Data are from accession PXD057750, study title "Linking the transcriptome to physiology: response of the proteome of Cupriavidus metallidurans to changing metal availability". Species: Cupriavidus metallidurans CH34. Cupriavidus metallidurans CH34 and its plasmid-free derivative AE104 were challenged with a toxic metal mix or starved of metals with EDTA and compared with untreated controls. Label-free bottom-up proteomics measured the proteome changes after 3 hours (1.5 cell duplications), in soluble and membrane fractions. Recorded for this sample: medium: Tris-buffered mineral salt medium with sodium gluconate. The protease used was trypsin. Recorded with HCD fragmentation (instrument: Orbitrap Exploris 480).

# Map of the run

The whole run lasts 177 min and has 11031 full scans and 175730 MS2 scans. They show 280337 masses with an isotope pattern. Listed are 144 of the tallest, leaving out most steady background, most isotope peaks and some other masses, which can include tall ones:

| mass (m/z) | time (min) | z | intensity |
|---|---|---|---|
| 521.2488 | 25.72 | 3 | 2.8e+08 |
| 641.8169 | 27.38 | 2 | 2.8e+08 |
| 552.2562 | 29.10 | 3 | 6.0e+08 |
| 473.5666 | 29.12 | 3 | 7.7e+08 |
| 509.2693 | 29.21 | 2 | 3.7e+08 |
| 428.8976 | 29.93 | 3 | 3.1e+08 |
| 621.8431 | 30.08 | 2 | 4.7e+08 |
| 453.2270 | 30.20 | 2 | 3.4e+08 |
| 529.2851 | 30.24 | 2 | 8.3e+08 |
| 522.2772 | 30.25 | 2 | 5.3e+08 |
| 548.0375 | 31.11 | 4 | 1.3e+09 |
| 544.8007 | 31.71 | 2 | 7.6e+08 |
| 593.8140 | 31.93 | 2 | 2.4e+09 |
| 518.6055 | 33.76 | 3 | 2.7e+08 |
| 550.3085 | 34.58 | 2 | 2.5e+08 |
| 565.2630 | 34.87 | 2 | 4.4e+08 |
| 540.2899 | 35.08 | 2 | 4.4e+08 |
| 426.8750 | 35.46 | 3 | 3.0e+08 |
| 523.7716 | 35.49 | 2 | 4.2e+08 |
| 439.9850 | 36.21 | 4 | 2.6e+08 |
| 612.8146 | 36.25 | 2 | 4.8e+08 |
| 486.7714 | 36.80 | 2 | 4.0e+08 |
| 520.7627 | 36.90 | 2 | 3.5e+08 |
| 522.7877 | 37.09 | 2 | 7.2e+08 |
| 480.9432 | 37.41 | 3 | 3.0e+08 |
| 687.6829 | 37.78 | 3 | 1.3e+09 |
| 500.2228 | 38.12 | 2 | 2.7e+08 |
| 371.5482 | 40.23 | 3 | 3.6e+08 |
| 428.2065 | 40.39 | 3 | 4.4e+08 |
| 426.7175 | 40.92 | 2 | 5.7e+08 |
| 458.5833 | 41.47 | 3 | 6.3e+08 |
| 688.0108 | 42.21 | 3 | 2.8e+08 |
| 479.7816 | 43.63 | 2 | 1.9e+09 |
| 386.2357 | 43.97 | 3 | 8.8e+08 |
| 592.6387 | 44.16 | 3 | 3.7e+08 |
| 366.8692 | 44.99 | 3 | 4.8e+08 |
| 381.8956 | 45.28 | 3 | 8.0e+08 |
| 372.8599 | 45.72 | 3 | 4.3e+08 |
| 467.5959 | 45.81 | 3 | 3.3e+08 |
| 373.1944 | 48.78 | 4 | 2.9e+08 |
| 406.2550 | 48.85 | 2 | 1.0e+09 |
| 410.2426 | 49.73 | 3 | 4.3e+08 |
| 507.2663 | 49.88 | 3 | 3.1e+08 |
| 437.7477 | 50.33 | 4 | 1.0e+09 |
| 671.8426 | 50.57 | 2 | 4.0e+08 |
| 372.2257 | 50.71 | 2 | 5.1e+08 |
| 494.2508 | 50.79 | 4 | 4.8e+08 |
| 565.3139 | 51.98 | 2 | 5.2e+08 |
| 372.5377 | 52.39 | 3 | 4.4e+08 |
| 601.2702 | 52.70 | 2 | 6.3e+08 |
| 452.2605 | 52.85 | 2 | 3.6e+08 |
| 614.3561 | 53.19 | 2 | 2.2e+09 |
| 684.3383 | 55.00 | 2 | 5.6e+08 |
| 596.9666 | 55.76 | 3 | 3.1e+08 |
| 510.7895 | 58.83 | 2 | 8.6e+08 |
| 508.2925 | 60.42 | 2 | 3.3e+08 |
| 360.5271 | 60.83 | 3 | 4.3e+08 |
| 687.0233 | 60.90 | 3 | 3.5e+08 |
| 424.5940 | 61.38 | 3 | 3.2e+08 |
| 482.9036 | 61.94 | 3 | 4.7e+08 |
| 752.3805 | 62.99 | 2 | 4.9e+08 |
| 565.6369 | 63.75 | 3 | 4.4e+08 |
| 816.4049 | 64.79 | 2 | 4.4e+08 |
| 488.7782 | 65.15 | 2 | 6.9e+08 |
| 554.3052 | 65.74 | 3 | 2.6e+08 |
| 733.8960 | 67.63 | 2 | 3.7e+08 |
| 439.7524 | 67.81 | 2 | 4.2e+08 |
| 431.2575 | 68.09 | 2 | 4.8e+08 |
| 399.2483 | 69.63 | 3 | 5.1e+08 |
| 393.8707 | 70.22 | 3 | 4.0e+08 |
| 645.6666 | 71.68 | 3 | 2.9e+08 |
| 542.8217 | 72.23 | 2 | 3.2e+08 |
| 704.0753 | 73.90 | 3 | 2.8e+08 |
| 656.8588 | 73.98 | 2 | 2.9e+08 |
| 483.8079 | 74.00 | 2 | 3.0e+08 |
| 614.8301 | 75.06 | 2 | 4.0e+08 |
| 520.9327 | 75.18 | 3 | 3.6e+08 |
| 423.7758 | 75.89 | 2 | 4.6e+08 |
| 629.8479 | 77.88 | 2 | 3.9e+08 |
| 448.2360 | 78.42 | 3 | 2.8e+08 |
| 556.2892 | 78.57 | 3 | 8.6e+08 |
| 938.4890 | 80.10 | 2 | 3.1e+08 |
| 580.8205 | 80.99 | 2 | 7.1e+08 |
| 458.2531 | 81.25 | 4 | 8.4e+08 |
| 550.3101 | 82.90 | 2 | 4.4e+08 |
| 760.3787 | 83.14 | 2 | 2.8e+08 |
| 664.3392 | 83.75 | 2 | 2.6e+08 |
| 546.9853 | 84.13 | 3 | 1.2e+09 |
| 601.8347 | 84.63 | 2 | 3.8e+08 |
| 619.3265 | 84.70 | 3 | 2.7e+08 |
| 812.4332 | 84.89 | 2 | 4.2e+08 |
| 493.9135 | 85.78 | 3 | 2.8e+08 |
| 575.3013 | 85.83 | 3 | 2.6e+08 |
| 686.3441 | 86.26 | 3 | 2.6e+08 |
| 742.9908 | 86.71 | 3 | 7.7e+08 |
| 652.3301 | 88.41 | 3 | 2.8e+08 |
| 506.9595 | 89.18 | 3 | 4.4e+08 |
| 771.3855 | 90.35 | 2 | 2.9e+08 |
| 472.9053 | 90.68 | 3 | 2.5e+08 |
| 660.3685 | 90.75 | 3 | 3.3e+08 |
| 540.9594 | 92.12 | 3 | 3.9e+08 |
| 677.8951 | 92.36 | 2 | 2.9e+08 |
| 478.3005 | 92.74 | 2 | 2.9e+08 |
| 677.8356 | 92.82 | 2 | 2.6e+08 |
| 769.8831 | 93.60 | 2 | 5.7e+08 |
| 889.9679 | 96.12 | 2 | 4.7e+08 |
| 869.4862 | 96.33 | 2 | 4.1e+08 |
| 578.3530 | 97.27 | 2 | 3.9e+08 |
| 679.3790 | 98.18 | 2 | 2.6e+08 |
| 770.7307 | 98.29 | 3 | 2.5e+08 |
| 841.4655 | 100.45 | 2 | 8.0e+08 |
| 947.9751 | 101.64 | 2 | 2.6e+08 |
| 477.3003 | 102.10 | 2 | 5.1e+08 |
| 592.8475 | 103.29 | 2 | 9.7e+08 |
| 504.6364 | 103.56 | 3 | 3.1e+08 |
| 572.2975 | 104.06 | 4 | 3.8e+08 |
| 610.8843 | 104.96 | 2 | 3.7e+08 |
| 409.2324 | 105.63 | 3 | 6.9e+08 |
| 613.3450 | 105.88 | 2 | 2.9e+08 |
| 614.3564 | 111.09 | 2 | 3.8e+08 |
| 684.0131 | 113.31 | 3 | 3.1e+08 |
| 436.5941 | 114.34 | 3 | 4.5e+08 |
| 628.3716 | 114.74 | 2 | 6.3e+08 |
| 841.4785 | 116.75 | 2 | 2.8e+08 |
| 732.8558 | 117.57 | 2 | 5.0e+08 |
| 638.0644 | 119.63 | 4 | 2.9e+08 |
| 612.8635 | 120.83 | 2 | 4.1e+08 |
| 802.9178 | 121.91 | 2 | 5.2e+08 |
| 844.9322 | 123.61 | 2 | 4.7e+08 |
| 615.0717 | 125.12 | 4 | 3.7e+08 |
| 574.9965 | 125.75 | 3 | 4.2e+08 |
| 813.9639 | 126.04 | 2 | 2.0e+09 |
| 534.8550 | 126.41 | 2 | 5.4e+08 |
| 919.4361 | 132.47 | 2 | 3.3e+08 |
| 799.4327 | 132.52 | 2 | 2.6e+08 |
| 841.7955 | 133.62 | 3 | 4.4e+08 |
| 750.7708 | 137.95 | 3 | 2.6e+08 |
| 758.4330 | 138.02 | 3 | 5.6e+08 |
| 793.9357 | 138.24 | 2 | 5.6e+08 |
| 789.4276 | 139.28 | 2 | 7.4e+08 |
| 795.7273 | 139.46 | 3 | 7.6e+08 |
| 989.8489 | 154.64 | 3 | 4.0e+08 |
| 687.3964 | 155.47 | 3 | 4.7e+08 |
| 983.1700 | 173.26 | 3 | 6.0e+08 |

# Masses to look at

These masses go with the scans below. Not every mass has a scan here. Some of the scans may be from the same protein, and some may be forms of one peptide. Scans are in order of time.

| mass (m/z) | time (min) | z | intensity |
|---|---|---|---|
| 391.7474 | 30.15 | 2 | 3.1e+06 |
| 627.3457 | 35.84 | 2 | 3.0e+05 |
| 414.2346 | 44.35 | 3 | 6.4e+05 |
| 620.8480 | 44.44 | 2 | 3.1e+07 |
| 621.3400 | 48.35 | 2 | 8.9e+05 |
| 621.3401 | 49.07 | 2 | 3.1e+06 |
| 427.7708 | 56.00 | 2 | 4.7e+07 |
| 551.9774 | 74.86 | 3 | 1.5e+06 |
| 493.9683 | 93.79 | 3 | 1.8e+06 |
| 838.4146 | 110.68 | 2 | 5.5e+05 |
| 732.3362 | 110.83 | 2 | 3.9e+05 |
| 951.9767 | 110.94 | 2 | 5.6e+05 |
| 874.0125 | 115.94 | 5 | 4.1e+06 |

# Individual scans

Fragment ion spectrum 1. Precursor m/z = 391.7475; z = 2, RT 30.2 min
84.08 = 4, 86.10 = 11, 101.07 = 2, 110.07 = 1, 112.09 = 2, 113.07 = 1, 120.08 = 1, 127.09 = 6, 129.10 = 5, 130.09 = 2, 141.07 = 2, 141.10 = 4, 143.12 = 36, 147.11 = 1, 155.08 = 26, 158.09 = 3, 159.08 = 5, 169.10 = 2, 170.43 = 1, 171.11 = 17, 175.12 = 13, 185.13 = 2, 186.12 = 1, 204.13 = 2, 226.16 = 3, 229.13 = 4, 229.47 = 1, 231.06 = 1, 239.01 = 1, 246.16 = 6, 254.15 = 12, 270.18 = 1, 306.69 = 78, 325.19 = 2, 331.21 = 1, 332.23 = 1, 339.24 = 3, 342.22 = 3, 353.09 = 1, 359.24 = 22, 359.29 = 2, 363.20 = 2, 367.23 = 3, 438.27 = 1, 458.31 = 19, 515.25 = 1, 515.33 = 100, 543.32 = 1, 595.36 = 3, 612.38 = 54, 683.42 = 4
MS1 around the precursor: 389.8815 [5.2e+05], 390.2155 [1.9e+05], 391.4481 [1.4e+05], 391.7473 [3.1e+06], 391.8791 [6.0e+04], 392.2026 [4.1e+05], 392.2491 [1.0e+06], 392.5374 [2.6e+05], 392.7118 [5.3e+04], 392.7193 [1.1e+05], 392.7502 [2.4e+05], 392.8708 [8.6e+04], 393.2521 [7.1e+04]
Peak identities: 175.12 is y1; 246.16 is y2; 359.24 is y3; 458.31 is y4; 515.33 is y5; 612.38 is y6; 306.69 is y6²⁺; 683.42 is y7; 342.22 is y7²⁺; 171.11 is b2; 325.19 is b4; 158.09 is y1-NH3; 229.13 is y2-NH3; 595.36 is y6-NH3; 143.12 is a2; 127.09 is int(PG-CO); 141.10 is int(AP-CO); 155.08 is int(PG); 169.10 is int(AP); 185.13 is int(IA); 254.15 is int(PGV); 270.18 is int(GVI); 367.23 is int(PGVI); 438.27 is int(PGVIA); 86.10 is imm. L/I; 112.09 is imm. R-NH3
Best candidate: VAPGVIAR, 0.99
From: ATP synthase subunit alpha (atpA, Q1LHK8)

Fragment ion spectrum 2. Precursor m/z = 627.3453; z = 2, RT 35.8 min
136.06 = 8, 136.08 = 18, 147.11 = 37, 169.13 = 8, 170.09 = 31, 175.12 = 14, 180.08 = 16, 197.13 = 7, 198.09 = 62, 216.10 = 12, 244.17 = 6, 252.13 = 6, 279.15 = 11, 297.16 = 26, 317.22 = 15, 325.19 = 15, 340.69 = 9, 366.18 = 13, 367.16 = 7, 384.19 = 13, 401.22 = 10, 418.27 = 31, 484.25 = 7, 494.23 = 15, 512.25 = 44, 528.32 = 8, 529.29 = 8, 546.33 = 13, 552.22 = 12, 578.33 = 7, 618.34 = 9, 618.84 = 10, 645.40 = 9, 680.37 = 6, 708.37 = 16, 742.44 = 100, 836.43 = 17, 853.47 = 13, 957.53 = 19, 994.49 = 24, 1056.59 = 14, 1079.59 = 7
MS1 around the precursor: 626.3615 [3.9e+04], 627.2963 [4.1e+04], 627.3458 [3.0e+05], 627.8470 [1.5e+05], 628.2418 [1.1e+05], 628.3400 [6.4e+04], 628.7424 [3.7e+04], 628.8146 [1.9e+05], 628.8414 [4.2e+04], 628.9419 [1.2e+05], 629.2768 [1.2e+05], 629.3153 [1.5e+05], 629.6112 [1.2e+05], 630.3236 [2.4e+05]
Peak identities: 147.11 is y1; 317.22 is y3; 418.27 is y4; 546.33 is y5; 645.40 is y6; 742.44 is y7; 957.53 is y9; 1056.59 is y10; 198.09 is b2; 297.16 is b3; 384.19 is b4; 512.25 is b5; 708.37 is b7; 836.43 is b8; 994.49 is b10; 528.32 is y5-H2O; 529.29 is y5-NH3; 853.47 is y8-NH3; 180.08 is b2-H2O; 279.15 is b3-H2O; 366.18 is b4-H2O; 367.16 is b4-NH3; 494.23 is b5-H2O; 170.09 is a2; 484.25 is a5; 680.37 is a7; 618.34 is p-H2O²⁺; 618.84 is p-NH3²⁺; 169.13 is int(PV-CO); 197.13 is int(PV); 216.10 is int(SQ); 325.19 is int(QPV)
Best candidate: QS(-18.01)VSQPVQTGLK, 0.90
From: ATP synthase subunit alpha (atpA, Q1LHK8)

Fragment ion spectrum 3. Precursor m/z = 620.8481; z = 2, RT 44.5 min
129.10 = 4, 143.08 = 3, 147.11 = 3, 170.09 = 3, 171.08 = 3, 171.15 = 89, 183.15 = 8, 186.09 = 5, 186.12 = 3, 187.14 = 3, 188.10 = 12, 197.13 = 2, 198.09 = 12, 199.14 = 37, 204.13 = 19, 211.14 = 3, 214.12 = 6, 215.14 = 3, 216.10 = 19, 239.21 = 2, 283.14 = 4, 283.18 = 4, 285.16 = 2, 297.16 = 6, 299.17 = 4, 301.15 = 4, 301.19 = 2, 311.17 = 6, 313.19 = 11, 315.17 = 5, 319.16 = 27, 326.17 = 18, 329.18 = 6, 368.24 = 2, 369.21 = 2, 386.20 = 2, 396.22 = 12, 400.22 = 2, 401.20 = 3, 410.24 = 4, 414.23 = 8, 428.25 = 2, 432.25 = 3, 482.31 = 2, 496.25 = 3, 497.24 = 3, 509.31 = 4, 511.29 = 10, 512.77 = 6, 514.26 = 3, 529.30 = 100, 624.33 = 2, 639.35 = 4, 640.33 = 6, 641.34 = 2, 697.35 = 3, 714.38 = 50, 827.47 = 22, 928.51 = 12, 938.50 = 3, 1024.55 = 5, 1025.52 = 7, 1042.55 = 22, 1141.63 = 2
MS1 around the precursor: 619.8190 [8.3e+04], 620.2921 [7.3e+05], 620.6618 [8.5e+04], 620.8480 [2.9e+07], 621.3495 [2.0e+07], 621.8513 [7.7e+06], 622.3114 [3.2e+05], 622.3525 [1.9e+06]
Peak identities: 147.11 is y1; 204.13 is y2; 319.16 is y3; 432.25 is y4; 529.30 is y5; 329.18 is y6²⁺; 714.38 is y7; 827.47 is y8; 928.51 is y9; 1042.55 is y10; 1141.63 is y11; 199.14 is b2; 313.19 is b3; 414.23 is b4; 129.10 is y1-H2O; 186.12 is y2-H2O; 301.15 is y3-H2O; 511.29 is y5-H2O; 639.35 is y6-H2O; 640.33 is y6-NH3; 697.35 is y7-NH3; 1024.55 is y10-H2O; 1025.52 is y10-NH3; 512.77 is y10-H2O²⁺; 396.22 is b4-H2O; 509.31 is b5-H2O; 171.15 is a2; 183.15 is int(PI-CO); 186.09 is int(GQ); 187.14 is int(TL-CO); 188.10 is int(NT-CO); 197.13 is int(TL-H2O); 198.09 is int(NT-H2O); 211.14 is int(PI); 214.12 is int(VN); 215.14 is int(TL); 216.10 is int(NT); 283.14 is int(GQP); 297.16 is int(VNT-H2O); 299.17 is int(LGQ); 315.17 is int(VNT); 326.17 is int(PID); 400.22 is int(TLGQ); 428.25 is int(VNTL)
Best candidate: VVNTLGQPIDGK, 0.99
From: ATP synthase subunit alpha (atpA, Q1LHK8)

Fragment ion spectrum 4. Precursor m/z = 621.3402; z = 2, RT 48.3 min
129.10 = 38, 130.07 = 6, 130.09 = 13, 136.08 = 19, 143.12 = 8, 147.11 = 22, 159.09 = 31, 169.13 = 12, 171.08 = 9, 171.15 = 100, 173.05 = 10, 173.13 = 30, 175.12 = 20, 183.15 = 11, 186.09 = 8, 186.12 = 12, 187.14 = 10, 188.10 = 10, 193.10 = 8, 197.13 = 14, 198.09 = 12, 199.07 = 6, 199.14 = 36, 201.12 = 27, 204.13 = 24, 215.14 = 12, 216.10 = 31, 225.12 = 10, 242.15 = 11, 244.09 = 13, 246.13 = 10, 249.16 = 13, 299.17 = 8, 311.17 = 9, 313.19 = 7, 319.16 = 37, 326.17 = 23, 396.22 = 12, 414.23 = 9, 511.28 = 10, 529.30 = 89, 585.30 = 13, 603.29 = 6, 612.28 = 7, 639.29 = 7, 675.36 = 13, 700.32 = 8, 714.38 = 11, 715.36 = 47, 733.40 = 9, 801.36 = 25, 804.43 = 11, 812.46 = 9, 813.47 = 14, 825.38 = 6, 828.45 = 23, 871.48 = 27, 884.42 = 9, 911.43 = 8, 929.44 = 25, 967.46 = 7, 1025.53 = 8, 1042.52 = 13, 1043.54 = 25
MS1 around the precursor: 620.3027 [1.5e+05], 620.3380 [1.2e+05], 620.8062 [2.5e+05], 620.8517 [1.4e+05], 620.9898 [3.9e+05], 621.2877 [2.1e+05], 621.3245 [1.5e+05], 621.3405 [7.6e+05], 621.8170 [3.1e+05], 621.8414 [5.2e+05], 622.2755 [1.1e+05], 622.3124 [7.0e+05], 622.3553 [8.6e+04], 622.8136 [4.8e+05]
Relative to scan 3, the neutral mass is about 0.98 Da heavier. Shared peaks include scan 3's b2, b3, b4, y1, y2, y3 and y5. Shifted by that mass: scan 3's y7 to 715.36, y8 to 828.45, y10 to 1043.54.
Peak identities: 147.11 is y1; 204.13 is y2; 319.16 is y3; 529.30 is y5; 715.36 is y7; 828.45 is y8; 1043.54 is y10; 199.14 is b2; 313.19 is b3; 414.23 is b4; 129.10 is y1-H2O; 130.09 is y1-NH3; 186.12 is y2-H2O; 511.28 is y5-H2O; 1025.53 is y10-H2O; 396.22 is b4-H2O; 171.15 is a2; 173.05 is int(DG); 187.14 is int(TL-CO); 188.10 is int(NT-CO); 197.13 is int(TL-H2O); 198.09 is int(NT-H2O); 215.14 is int(TL); 216.10 is int(NT); 326.17 is int(PID)
Best candidate: VVNTLGQ(+0.98)PIDGK, 0.98
From: ATP synthase subunit alpha (atpA, Q1LHK8)

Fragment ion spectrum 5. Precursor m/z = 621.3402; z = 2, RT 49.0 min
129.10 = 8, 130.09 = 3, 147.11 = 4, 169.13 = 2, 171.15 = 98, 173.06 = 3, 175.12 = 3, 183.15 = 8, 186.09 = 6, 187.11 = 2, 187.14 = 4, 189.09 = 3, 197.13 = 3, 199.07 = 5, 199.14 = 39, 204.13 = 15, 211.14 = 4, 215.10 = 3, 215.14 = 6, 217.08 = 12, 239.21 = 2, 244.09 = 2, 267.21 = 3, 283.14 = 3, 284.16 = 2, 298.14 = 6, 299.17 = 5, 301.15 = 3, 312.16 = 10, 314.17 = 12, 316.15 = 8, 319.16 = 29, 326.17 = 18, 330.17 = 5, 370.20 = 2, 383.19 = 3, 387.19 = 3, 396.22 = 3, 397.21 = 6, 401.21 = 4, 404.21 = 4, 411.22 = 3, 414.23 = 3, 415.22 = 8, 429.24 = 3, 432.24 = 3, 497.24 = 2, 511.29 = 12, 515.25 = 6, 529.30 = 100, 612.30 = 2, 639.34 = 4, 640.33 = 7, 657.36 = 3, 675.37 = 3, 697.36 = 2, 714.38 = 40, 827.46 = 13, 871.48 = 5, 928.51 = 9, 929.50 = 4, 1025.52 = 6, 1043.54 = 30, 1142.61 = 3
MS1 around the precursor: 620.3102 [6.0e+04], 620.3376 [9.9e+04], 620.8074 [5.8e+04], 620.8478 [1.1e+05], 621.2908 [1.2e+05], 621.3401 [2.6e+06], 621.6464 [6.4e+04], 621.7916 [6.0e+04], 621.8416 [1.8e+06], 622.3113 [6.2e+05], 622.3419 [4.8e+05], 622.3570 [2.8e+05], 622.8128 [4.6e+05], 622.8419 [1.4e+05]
The same precursor as scan 4. A modification may sit on another residue here, which would move the fragments between the two sites. Recurring here: that scan's b2, y1, y2, y3, y5 and y10.
Peak identities: 147.11 is y1; 204.13 is y2; 319.16 is y3; 432.24 is y4; 529.30 is y5; 657.36 is y6; 714.38 is y7; 827.46 is y8; 414.23 is y8²⁺; 928.51 is y9; 1043.54 is y10; 1142.61 is y11; 199.14 is b2; 314.17 is b3; 415.22 is b4; 129.10 is y1-H2O; 130.09 is y1-NH3; 187.11 is y2-NH3; 301.15 is y3-H2O; 511.29 is y5-H2O; 639.34 is y6-H2O; 640.33 is y6-NH3; 1025.52 is y10-H2O; 397.21 is b4-H2O; 171.15 is a2; 173.06 is int(DG); 183.15 is int(PI-CO); 186.09 is int(GQ); 187.14 is int(TL-CO); 189.09 is int(N(+0.98)T-CO); 197.13 is int(TL-H2O); 199.07 is int(N(+0.98)T-H2O); 211.14 is int(PI); 215.10 is int(VN(+0.98)); 215.14 is int(TL); 217.08 is int(N(+0.98)T); 283.14 is int(GQP); 298.14 is int(VN(+0.98)T-H2O); 299.17 is int(LGQ); 312.16 is int(N(+0.98)TL-H2O); 316.15 is int(VN(+0.98)T); 326.17 is int(PID); 330.17 is int(N(+0.98)TL); 383.19 is int(PIDG); 387.19 is int(N(+0.98)TLG); 396.22 is int(LGQP); 429.24 is int(VN(+0.98)TL)
Best candidate: VVN(+0.98)TLGQPIDGK, 0.99
From: ATP synthase subunit alpha (atpA, Q1LHK8)

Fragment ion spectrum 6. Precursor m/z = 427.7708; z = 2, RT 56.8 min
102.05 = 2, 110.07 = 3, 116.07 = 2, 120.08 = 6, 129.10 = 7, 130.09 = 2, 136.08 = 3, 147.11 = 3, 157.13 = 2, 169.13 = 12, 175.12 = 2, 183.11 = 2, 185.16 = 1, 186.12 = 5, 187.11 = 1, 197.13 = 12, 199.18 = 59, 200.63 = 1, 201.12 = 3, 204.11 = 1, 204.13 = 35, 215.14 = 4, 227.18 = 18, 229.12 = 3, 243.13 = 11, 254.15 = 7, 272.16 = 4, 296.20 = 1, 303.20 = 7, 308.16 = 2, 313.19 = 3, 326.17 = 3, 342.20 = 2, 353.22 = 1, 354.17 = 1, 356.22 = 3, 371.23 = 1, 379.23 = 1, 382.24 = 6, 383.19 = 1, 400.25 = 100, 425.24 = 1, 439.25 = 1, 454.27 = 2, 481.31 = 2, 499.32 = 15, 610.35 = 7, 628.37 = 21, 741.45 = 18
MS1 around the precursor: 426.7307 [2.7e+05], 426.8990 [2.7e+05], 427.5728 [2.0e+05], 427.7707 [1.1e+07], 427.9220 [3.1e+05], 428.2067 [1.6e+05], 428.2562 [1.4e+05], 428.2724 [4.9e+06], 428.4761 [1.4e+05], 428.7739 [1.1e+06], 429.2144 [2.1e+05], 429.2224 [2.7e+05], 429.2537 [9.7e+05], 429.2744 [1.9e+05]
Peak identities: 147.11 is y1; 204.13 is y2; 303.20 is y3; 400.25 is y4; 200.63 is y4²⁺; 499.32 is y5; 628.37 is y6; 741.45 is y7; 371.23 is y7²⁺; 227.18 is b2; 356.22 is b3; 129.10 is y1-H2O; 130.09 is y1-NH3; 186.12 is y2-H2O; 187.11 is y2-NH3; 382.24 is y4-H2O; 610.35 is y6-H2O; 199.18 is a2; 169.13 is int(VP-CO); 197.13 is int(VP); 201.12 is int(EV-CO); 215.14 is int(LE-CO); 229.12 is int(EV); 243.13 is int(LE); 254.15 is int(PVG); 296.20 is int(VPV); 308.16 is int(EVP-H2O); 326.17 is int(EVP); 342.20 is int(LEV); 353.22 is int(VPVG); 425.24 is int(EVPV); 439.25 is int(LEVP); 102.05 is imm. E
Best candidate: ILEVPVGK, 0.99
From: ATP synthase subunit alpha (atpA, Q1LHK8)

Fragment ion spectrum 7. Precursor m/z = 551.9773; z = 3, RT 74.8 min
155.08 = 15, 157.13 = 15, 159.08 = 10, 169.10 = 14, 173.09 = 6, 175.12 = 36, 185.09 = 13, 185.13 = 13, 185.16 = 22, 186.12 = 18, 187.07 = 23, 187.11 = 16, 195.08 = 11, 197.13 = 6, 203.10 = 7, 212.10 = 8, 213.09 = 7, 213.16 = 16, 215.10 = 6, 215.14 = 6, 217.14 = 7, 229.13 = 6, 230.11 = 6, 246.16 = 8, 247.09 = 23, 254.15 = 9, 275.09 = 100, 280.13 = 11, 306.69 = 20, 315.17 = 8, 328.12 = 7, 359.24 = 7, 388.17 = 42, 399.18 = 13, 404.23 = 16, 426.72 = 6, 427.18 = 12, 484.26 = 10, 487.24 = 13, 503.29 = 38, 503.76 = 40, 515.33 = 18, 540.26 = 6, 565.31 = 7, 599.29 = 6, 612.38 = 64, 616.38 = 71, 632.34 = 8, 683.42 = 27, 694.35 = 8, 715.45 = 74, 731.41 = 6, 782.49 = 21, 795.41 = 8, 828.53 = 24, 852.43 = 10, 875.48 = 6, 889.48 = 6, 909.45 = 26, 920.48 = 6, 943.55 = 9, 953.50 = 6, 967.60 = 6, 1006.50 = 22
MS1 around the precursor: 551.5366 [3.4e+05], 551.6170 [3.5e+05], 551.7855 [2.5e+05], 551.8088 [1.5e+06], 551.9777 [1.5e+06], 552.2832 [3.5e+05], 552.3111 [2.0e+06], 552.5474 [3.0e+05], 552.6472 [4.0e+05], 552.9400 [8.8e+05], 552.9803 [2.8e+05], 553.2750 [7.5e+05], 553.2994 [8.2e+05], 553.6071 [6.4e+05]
Relative to scan 1, this peptide measures about 871.43 Da heavier. Shared peaks include scan 1's y1, y2, y3, y5, y6, y6²⁺ and y7.
Peak identities: 175.12 is y1; 246.16 is y2; 359.24 is y3; 515.33 is y5; 612.38 is y6; 306.69 is y6²⁺; 683.42 is y7; 782.49 is y8; 967.60 is y9; 229.13 is y2-NH3; 213.09 is b2-H2O; 328.12 is b3-H2O; 540.26 is b5-H2O; 953.50 is b8-H2O; 731.41 is b14-H2O²⁺; 203.10 is a2; 254.15 is int(PGV)
Best candidate: ETDVIEK(+57.02)VAPGVIAR, 0.90
From: ATP synthase subunit alpha (atpA, Q1LHK8)

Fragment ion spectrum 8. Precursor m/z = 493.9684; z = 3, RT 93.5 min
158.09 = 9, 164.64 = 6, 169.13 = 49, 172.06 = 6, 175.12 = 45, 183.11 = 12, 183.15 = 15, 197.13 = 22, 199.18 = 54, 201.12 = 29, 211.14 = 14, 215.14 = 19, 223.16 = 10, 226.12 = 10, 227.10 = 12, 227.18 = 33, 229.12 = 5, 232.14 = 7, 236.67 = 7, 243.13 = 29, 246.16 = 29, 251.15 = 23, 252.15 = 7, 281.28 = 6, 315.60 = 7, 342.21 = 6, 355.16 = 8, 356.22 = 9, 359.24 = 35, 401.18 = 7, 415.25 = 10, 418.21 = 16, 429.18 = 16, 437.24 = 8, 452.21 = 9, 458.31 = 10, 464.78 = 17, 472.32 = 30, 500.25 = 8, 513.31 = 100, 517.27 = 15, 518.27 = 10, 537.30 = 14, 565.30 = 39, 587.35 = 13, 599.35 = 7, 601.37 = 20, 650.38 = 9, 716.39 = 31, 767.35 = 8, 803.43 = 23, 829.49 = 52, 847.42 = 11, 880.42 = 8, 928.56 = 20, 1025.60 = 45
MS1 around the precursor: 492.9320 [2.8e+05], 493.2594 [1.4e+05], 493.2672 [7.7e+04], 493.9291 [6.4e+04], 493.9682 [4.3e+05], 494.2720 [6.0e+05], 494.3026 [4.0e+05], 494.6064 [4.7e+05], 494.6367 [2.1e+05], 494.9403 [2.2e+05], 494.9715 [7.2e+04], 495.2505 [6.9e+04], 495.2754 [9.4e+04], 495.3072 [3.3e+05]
Against scan 6, this peptide measures about 625.36 Da heavier. Recurring here: scan 6's b2 and b3. Shifted by that mass, divided by the ion's charge: that scan's y2 to 829.49 (y7 here), y3 to 928.56 (y8 here), y4 to 1025.60 (y9 here), y4²⁺ to 513.31 (y9²⁺ here).
Peak identities: 175.12 is y1; 232.14 is y2; 458.31 is y4; 587.35 is y5; 829.49 is y7; 415.25 is y7²⁺; 928.56 is y8; 464.78 is y8²⁺; 1025.60 is y9; 513.31 is y9²⁺; 227.18 is b2; 356.22 is b3; 158.09 is y1-NH3; 199.18 is a2
Best candidate: ILEVPVGK(+57.02)ELLGR, 0.75
From: ATP synthase subunit alpha (atpA, Q1LHK8), if the peptide is right

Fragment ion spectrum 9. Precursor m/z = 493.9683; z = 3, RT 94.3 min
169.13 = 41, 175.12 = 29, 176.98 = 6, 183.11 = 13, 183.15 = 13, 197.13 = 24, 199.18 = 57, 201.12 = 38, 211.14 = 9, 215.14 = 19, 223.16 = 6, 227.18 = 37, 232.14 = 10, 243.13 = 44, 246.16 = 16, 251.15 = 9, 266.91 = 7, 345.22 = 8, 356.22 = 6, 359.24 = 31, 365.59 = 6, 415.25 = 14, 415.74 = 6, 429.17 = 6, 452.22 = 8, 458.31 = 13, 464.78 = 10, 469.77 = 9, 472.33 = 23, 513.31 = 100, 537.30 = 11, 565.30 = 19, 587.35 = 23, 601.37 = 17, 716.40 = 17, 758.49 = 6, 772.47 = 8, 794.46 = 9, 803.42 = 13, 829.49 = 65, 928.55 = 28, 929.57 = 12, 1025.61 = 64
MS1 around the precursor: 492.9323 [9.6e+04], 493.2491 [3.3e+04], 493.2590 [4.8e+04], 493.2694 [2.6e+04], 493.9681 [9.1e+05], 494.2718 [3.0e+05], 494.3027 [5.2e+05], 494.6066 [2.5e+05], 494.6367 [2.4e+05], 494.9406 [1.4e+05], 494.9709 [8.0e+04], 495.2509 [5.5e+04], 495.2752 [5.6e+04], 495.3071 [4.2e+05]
Compared with scan 6, this peptide measures about 625.36 Da heavier. Recurring here: that scan's b2 and b3. Shifted by that mass, divided by the ion's charge: that scan's y1 to 772.47 (y6 here), y2 to 829.49 (y7 here), y3 to 928.55 (y8 here), y4 to 1025.61 (y9 here), y4²⁺ to 513.31 (y9²⁺ here).
Peak identities: 175.12 is y1; 232.14 is y2; 345.22 is y3; 458.31 is y4; 587.35 is y5; 772.47 is y6; 829.49 is y7; 415.25 is y7²⁺; 928.55 is y8; 464.78 is y8²⁺; 1025.61 is y9; 513.31 is y9²⁺; 227.18 is b2; 356.22 is b3; 199.18 is a2; 169.13 is int(VP-CO); 197.13 is int(VP); 215.14 is int(LE-CO); 243.13 is int(LE)
Best candidate: ILEVPVGK(+57.02)ELLGR, 0.90
From: ATP synthase subunit alpha (atpA, Q1LHK8)

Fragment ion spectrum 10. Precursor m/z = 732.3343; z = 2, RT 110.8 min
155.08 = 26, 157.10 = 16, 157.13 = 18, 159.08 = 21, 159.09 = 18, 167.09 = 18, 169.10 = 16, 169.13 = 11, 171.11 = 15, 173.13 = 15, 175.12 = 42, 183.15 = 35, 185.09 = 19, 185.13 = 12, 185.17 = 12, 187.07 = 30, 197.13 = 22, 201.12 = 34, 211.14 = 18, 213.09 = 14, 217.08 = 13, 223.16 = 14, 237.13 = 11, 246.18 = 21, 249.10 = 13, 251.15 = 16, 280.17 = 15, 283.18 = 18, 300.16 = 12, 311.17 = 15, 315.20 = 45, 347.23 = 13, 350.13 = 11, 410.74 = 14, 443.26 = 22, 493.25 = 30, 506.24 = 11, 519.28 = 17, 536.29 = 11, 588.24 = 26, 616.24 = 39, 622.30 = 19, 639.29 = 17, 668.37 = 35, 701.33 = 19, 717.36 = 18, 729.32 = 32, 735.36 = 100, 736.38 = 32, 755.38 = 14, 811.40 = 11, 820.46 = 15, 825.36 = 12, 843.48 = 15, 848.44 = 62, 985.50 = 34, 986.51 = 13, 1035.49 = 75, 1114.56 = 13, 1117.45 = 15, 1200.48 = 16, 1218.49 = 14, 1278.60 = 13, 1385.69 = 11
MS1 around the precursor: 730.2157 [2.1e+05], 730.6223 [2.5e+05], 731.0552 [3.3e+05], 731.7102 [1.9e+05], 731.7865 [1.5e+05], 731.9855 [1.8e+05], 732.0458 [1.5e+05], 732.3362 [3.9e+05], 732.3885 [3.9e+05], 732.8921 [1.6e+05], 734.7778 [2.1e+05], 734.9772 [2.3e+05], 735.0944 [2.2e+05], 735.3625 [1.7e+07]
Peak identities: 246.18 is y2; 347.23 is y3; 519.28 is y5; 735.36 is y7; 848.44 is y8; 985.50 is y9; 493.25 is y9²⁺; 1114.56 is y10; 639.29 is y11²⁺; 187.07 is b2; 350.13 is b3; 616.24 is b5; 729.32 is b6; 1117.45 is b10; 1218.49 is b11; 1200.48 is b11-H2O; 159.08 is a2; 588.24 is a5; 701.33 is a6
Best candidate: GEYEHISEGDTVK, 0.99
From: ATP synthase subunit alpha (atpA, Q1LHK8)

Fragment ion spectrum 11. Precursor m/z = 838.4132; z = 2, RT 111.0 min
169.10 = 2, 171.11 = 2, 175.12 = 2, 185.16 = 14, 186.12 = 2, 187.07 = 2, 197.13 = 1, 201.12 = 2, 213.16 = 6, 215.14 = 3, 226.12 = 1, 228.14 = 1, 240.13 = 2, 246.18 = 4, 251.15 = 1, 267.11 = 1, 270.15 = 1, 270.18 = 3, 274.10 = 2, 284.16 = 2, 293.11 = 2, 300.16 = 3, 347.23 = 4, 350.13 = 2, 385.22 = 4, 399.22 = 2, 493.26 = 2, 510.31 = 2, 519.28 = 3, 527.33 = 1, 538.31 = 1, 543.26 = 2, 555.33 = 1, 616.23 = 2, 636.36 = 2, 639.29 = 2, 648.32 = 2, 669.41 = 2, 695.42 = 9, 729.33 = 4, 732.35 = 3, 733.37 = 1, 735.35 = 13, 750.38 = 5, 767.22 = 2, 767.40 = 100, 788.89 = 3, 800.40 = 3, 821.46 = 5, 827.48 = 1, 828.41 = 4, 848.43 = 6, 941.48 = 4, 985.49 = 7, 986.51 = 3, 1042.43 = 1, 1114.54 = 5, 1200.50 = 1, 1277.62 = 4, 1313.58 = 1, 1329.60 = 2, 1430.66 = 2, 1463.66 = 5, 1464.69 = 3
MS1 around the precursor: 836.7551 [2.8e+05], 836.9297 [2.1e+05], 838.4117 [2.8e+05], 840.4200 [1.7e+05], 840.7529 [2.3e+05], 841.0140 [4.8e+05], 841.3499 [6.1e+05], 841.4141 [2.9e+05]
Compared with scan 10, this peptide measures about 212.16 Da heavier. Recurring here: that scan's y2, y3, y5, y7, y8, y9, y9²⁺ and y10. Moved by the same mass: scan 10's b2 to 399.22 (b4 here), b5 to 828.41 (b7 here), b6 to 941.48 (b8 here), b10 to 1329.60 (b12 here), b11 to 1430.66 (b13 here).
Peak identities: 246.18 is y2; 347.23 is y3; 519.28 is y5; 648.32 is y6; 735.35 is y7; 848.43 is y8; 985.49 is y9; 493.26 is y9²⁺; 1114.54 is y10; 1277.62 is y11; 1463.66 is y13; 732.35 is y13²⁺; 788.89 is y14²⁺; 213.16 is b2; 270.18 is b3; 399.22 is b4; 828.41 is b7; 941.48 is b8; 1329.60 is b12; 1430.66 is b13; 185.16 is a2; 800.40 is a7; 274.10 is int(SEG); 300.16 is int(LGE); 350.13 is int(GEY); 543.26 is int(YEHI)
Best candidate: VLGEYEHISEGDTVK, 0.99
From: ATP synthase subunit alpha (atpA, Q1LHK8)

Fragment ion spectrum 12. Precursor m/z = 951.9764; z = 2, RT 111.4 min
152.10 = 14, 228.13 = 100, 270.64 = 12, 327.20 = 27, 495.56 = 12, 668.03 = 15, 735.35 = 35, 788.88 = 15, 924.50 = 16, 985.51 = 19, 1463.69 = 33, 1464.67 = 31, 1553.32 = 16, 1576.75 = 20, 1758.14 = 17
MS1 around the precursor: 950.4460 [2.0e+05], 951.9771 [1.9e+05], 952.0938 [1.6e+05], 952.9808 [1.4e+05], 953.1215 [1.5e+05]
Compared with scan 11, this peptide measures about 227.13 Da heavier. The peaks in common include that scan's y7, y9 and y14²⁺.
Peak identities: 735.35 is y7; 985.51 is y9; 1576.75 is y14; 788.88 is y14²⁺; 228.13 is b3; 327.20 is b4
Best candidate: GAVVLGEYEHISEGDTVK, 0.90
From: ATP synthase subunit alpha (atpA, Q1LHK8)

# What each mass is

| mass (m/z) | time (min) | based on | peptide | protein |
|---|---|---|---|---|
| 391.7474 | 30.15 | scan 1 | VAPGVIAR | atpA |
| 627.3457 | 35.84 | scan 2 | QS(-18.01)VSQPVQTGLK | atpA |
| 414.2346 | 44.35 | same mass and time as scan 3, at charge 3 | VVNTLGQPIDGK | atpA |
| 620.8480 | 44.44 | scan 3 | VVNTLGQPIDGK | atpA |
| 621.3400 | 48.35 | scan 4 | VVNTLGQ(+0.98)PIDGK | atpA |
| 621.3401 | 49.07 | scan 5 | VVN(+0.98)TLGQPIDGK | atpA |
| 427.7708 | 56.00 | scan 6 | ILEVPVGK | atpA |
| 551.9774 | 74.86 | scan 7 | ETDVIEK(+57.02)VAPGVIAR | atpA |
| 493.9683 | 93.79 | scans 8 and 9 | ILEVPVGK(+57.02)ELLGR | atpA |
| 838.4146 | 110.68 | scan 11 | VLGEYEHISEGDTVK | atpA |
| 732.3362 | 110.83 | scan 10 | GEYEHISEGDTVK | atpA |
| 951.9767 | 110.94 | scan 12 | GAVVLGEYEHISEGDTVK | atpA |
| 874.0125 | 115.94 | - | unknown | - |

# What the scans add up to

- Scans 1, 2, 3, 4, 5, 6, 7, 9, 10, 11 and 12: 9 peptides of ATP synthase subunit alpha (atpA, Q1LHK8). These scans cover residues 72-89, 94-118 and 125-151 of its 513 residues. Scan 8 may belong here too.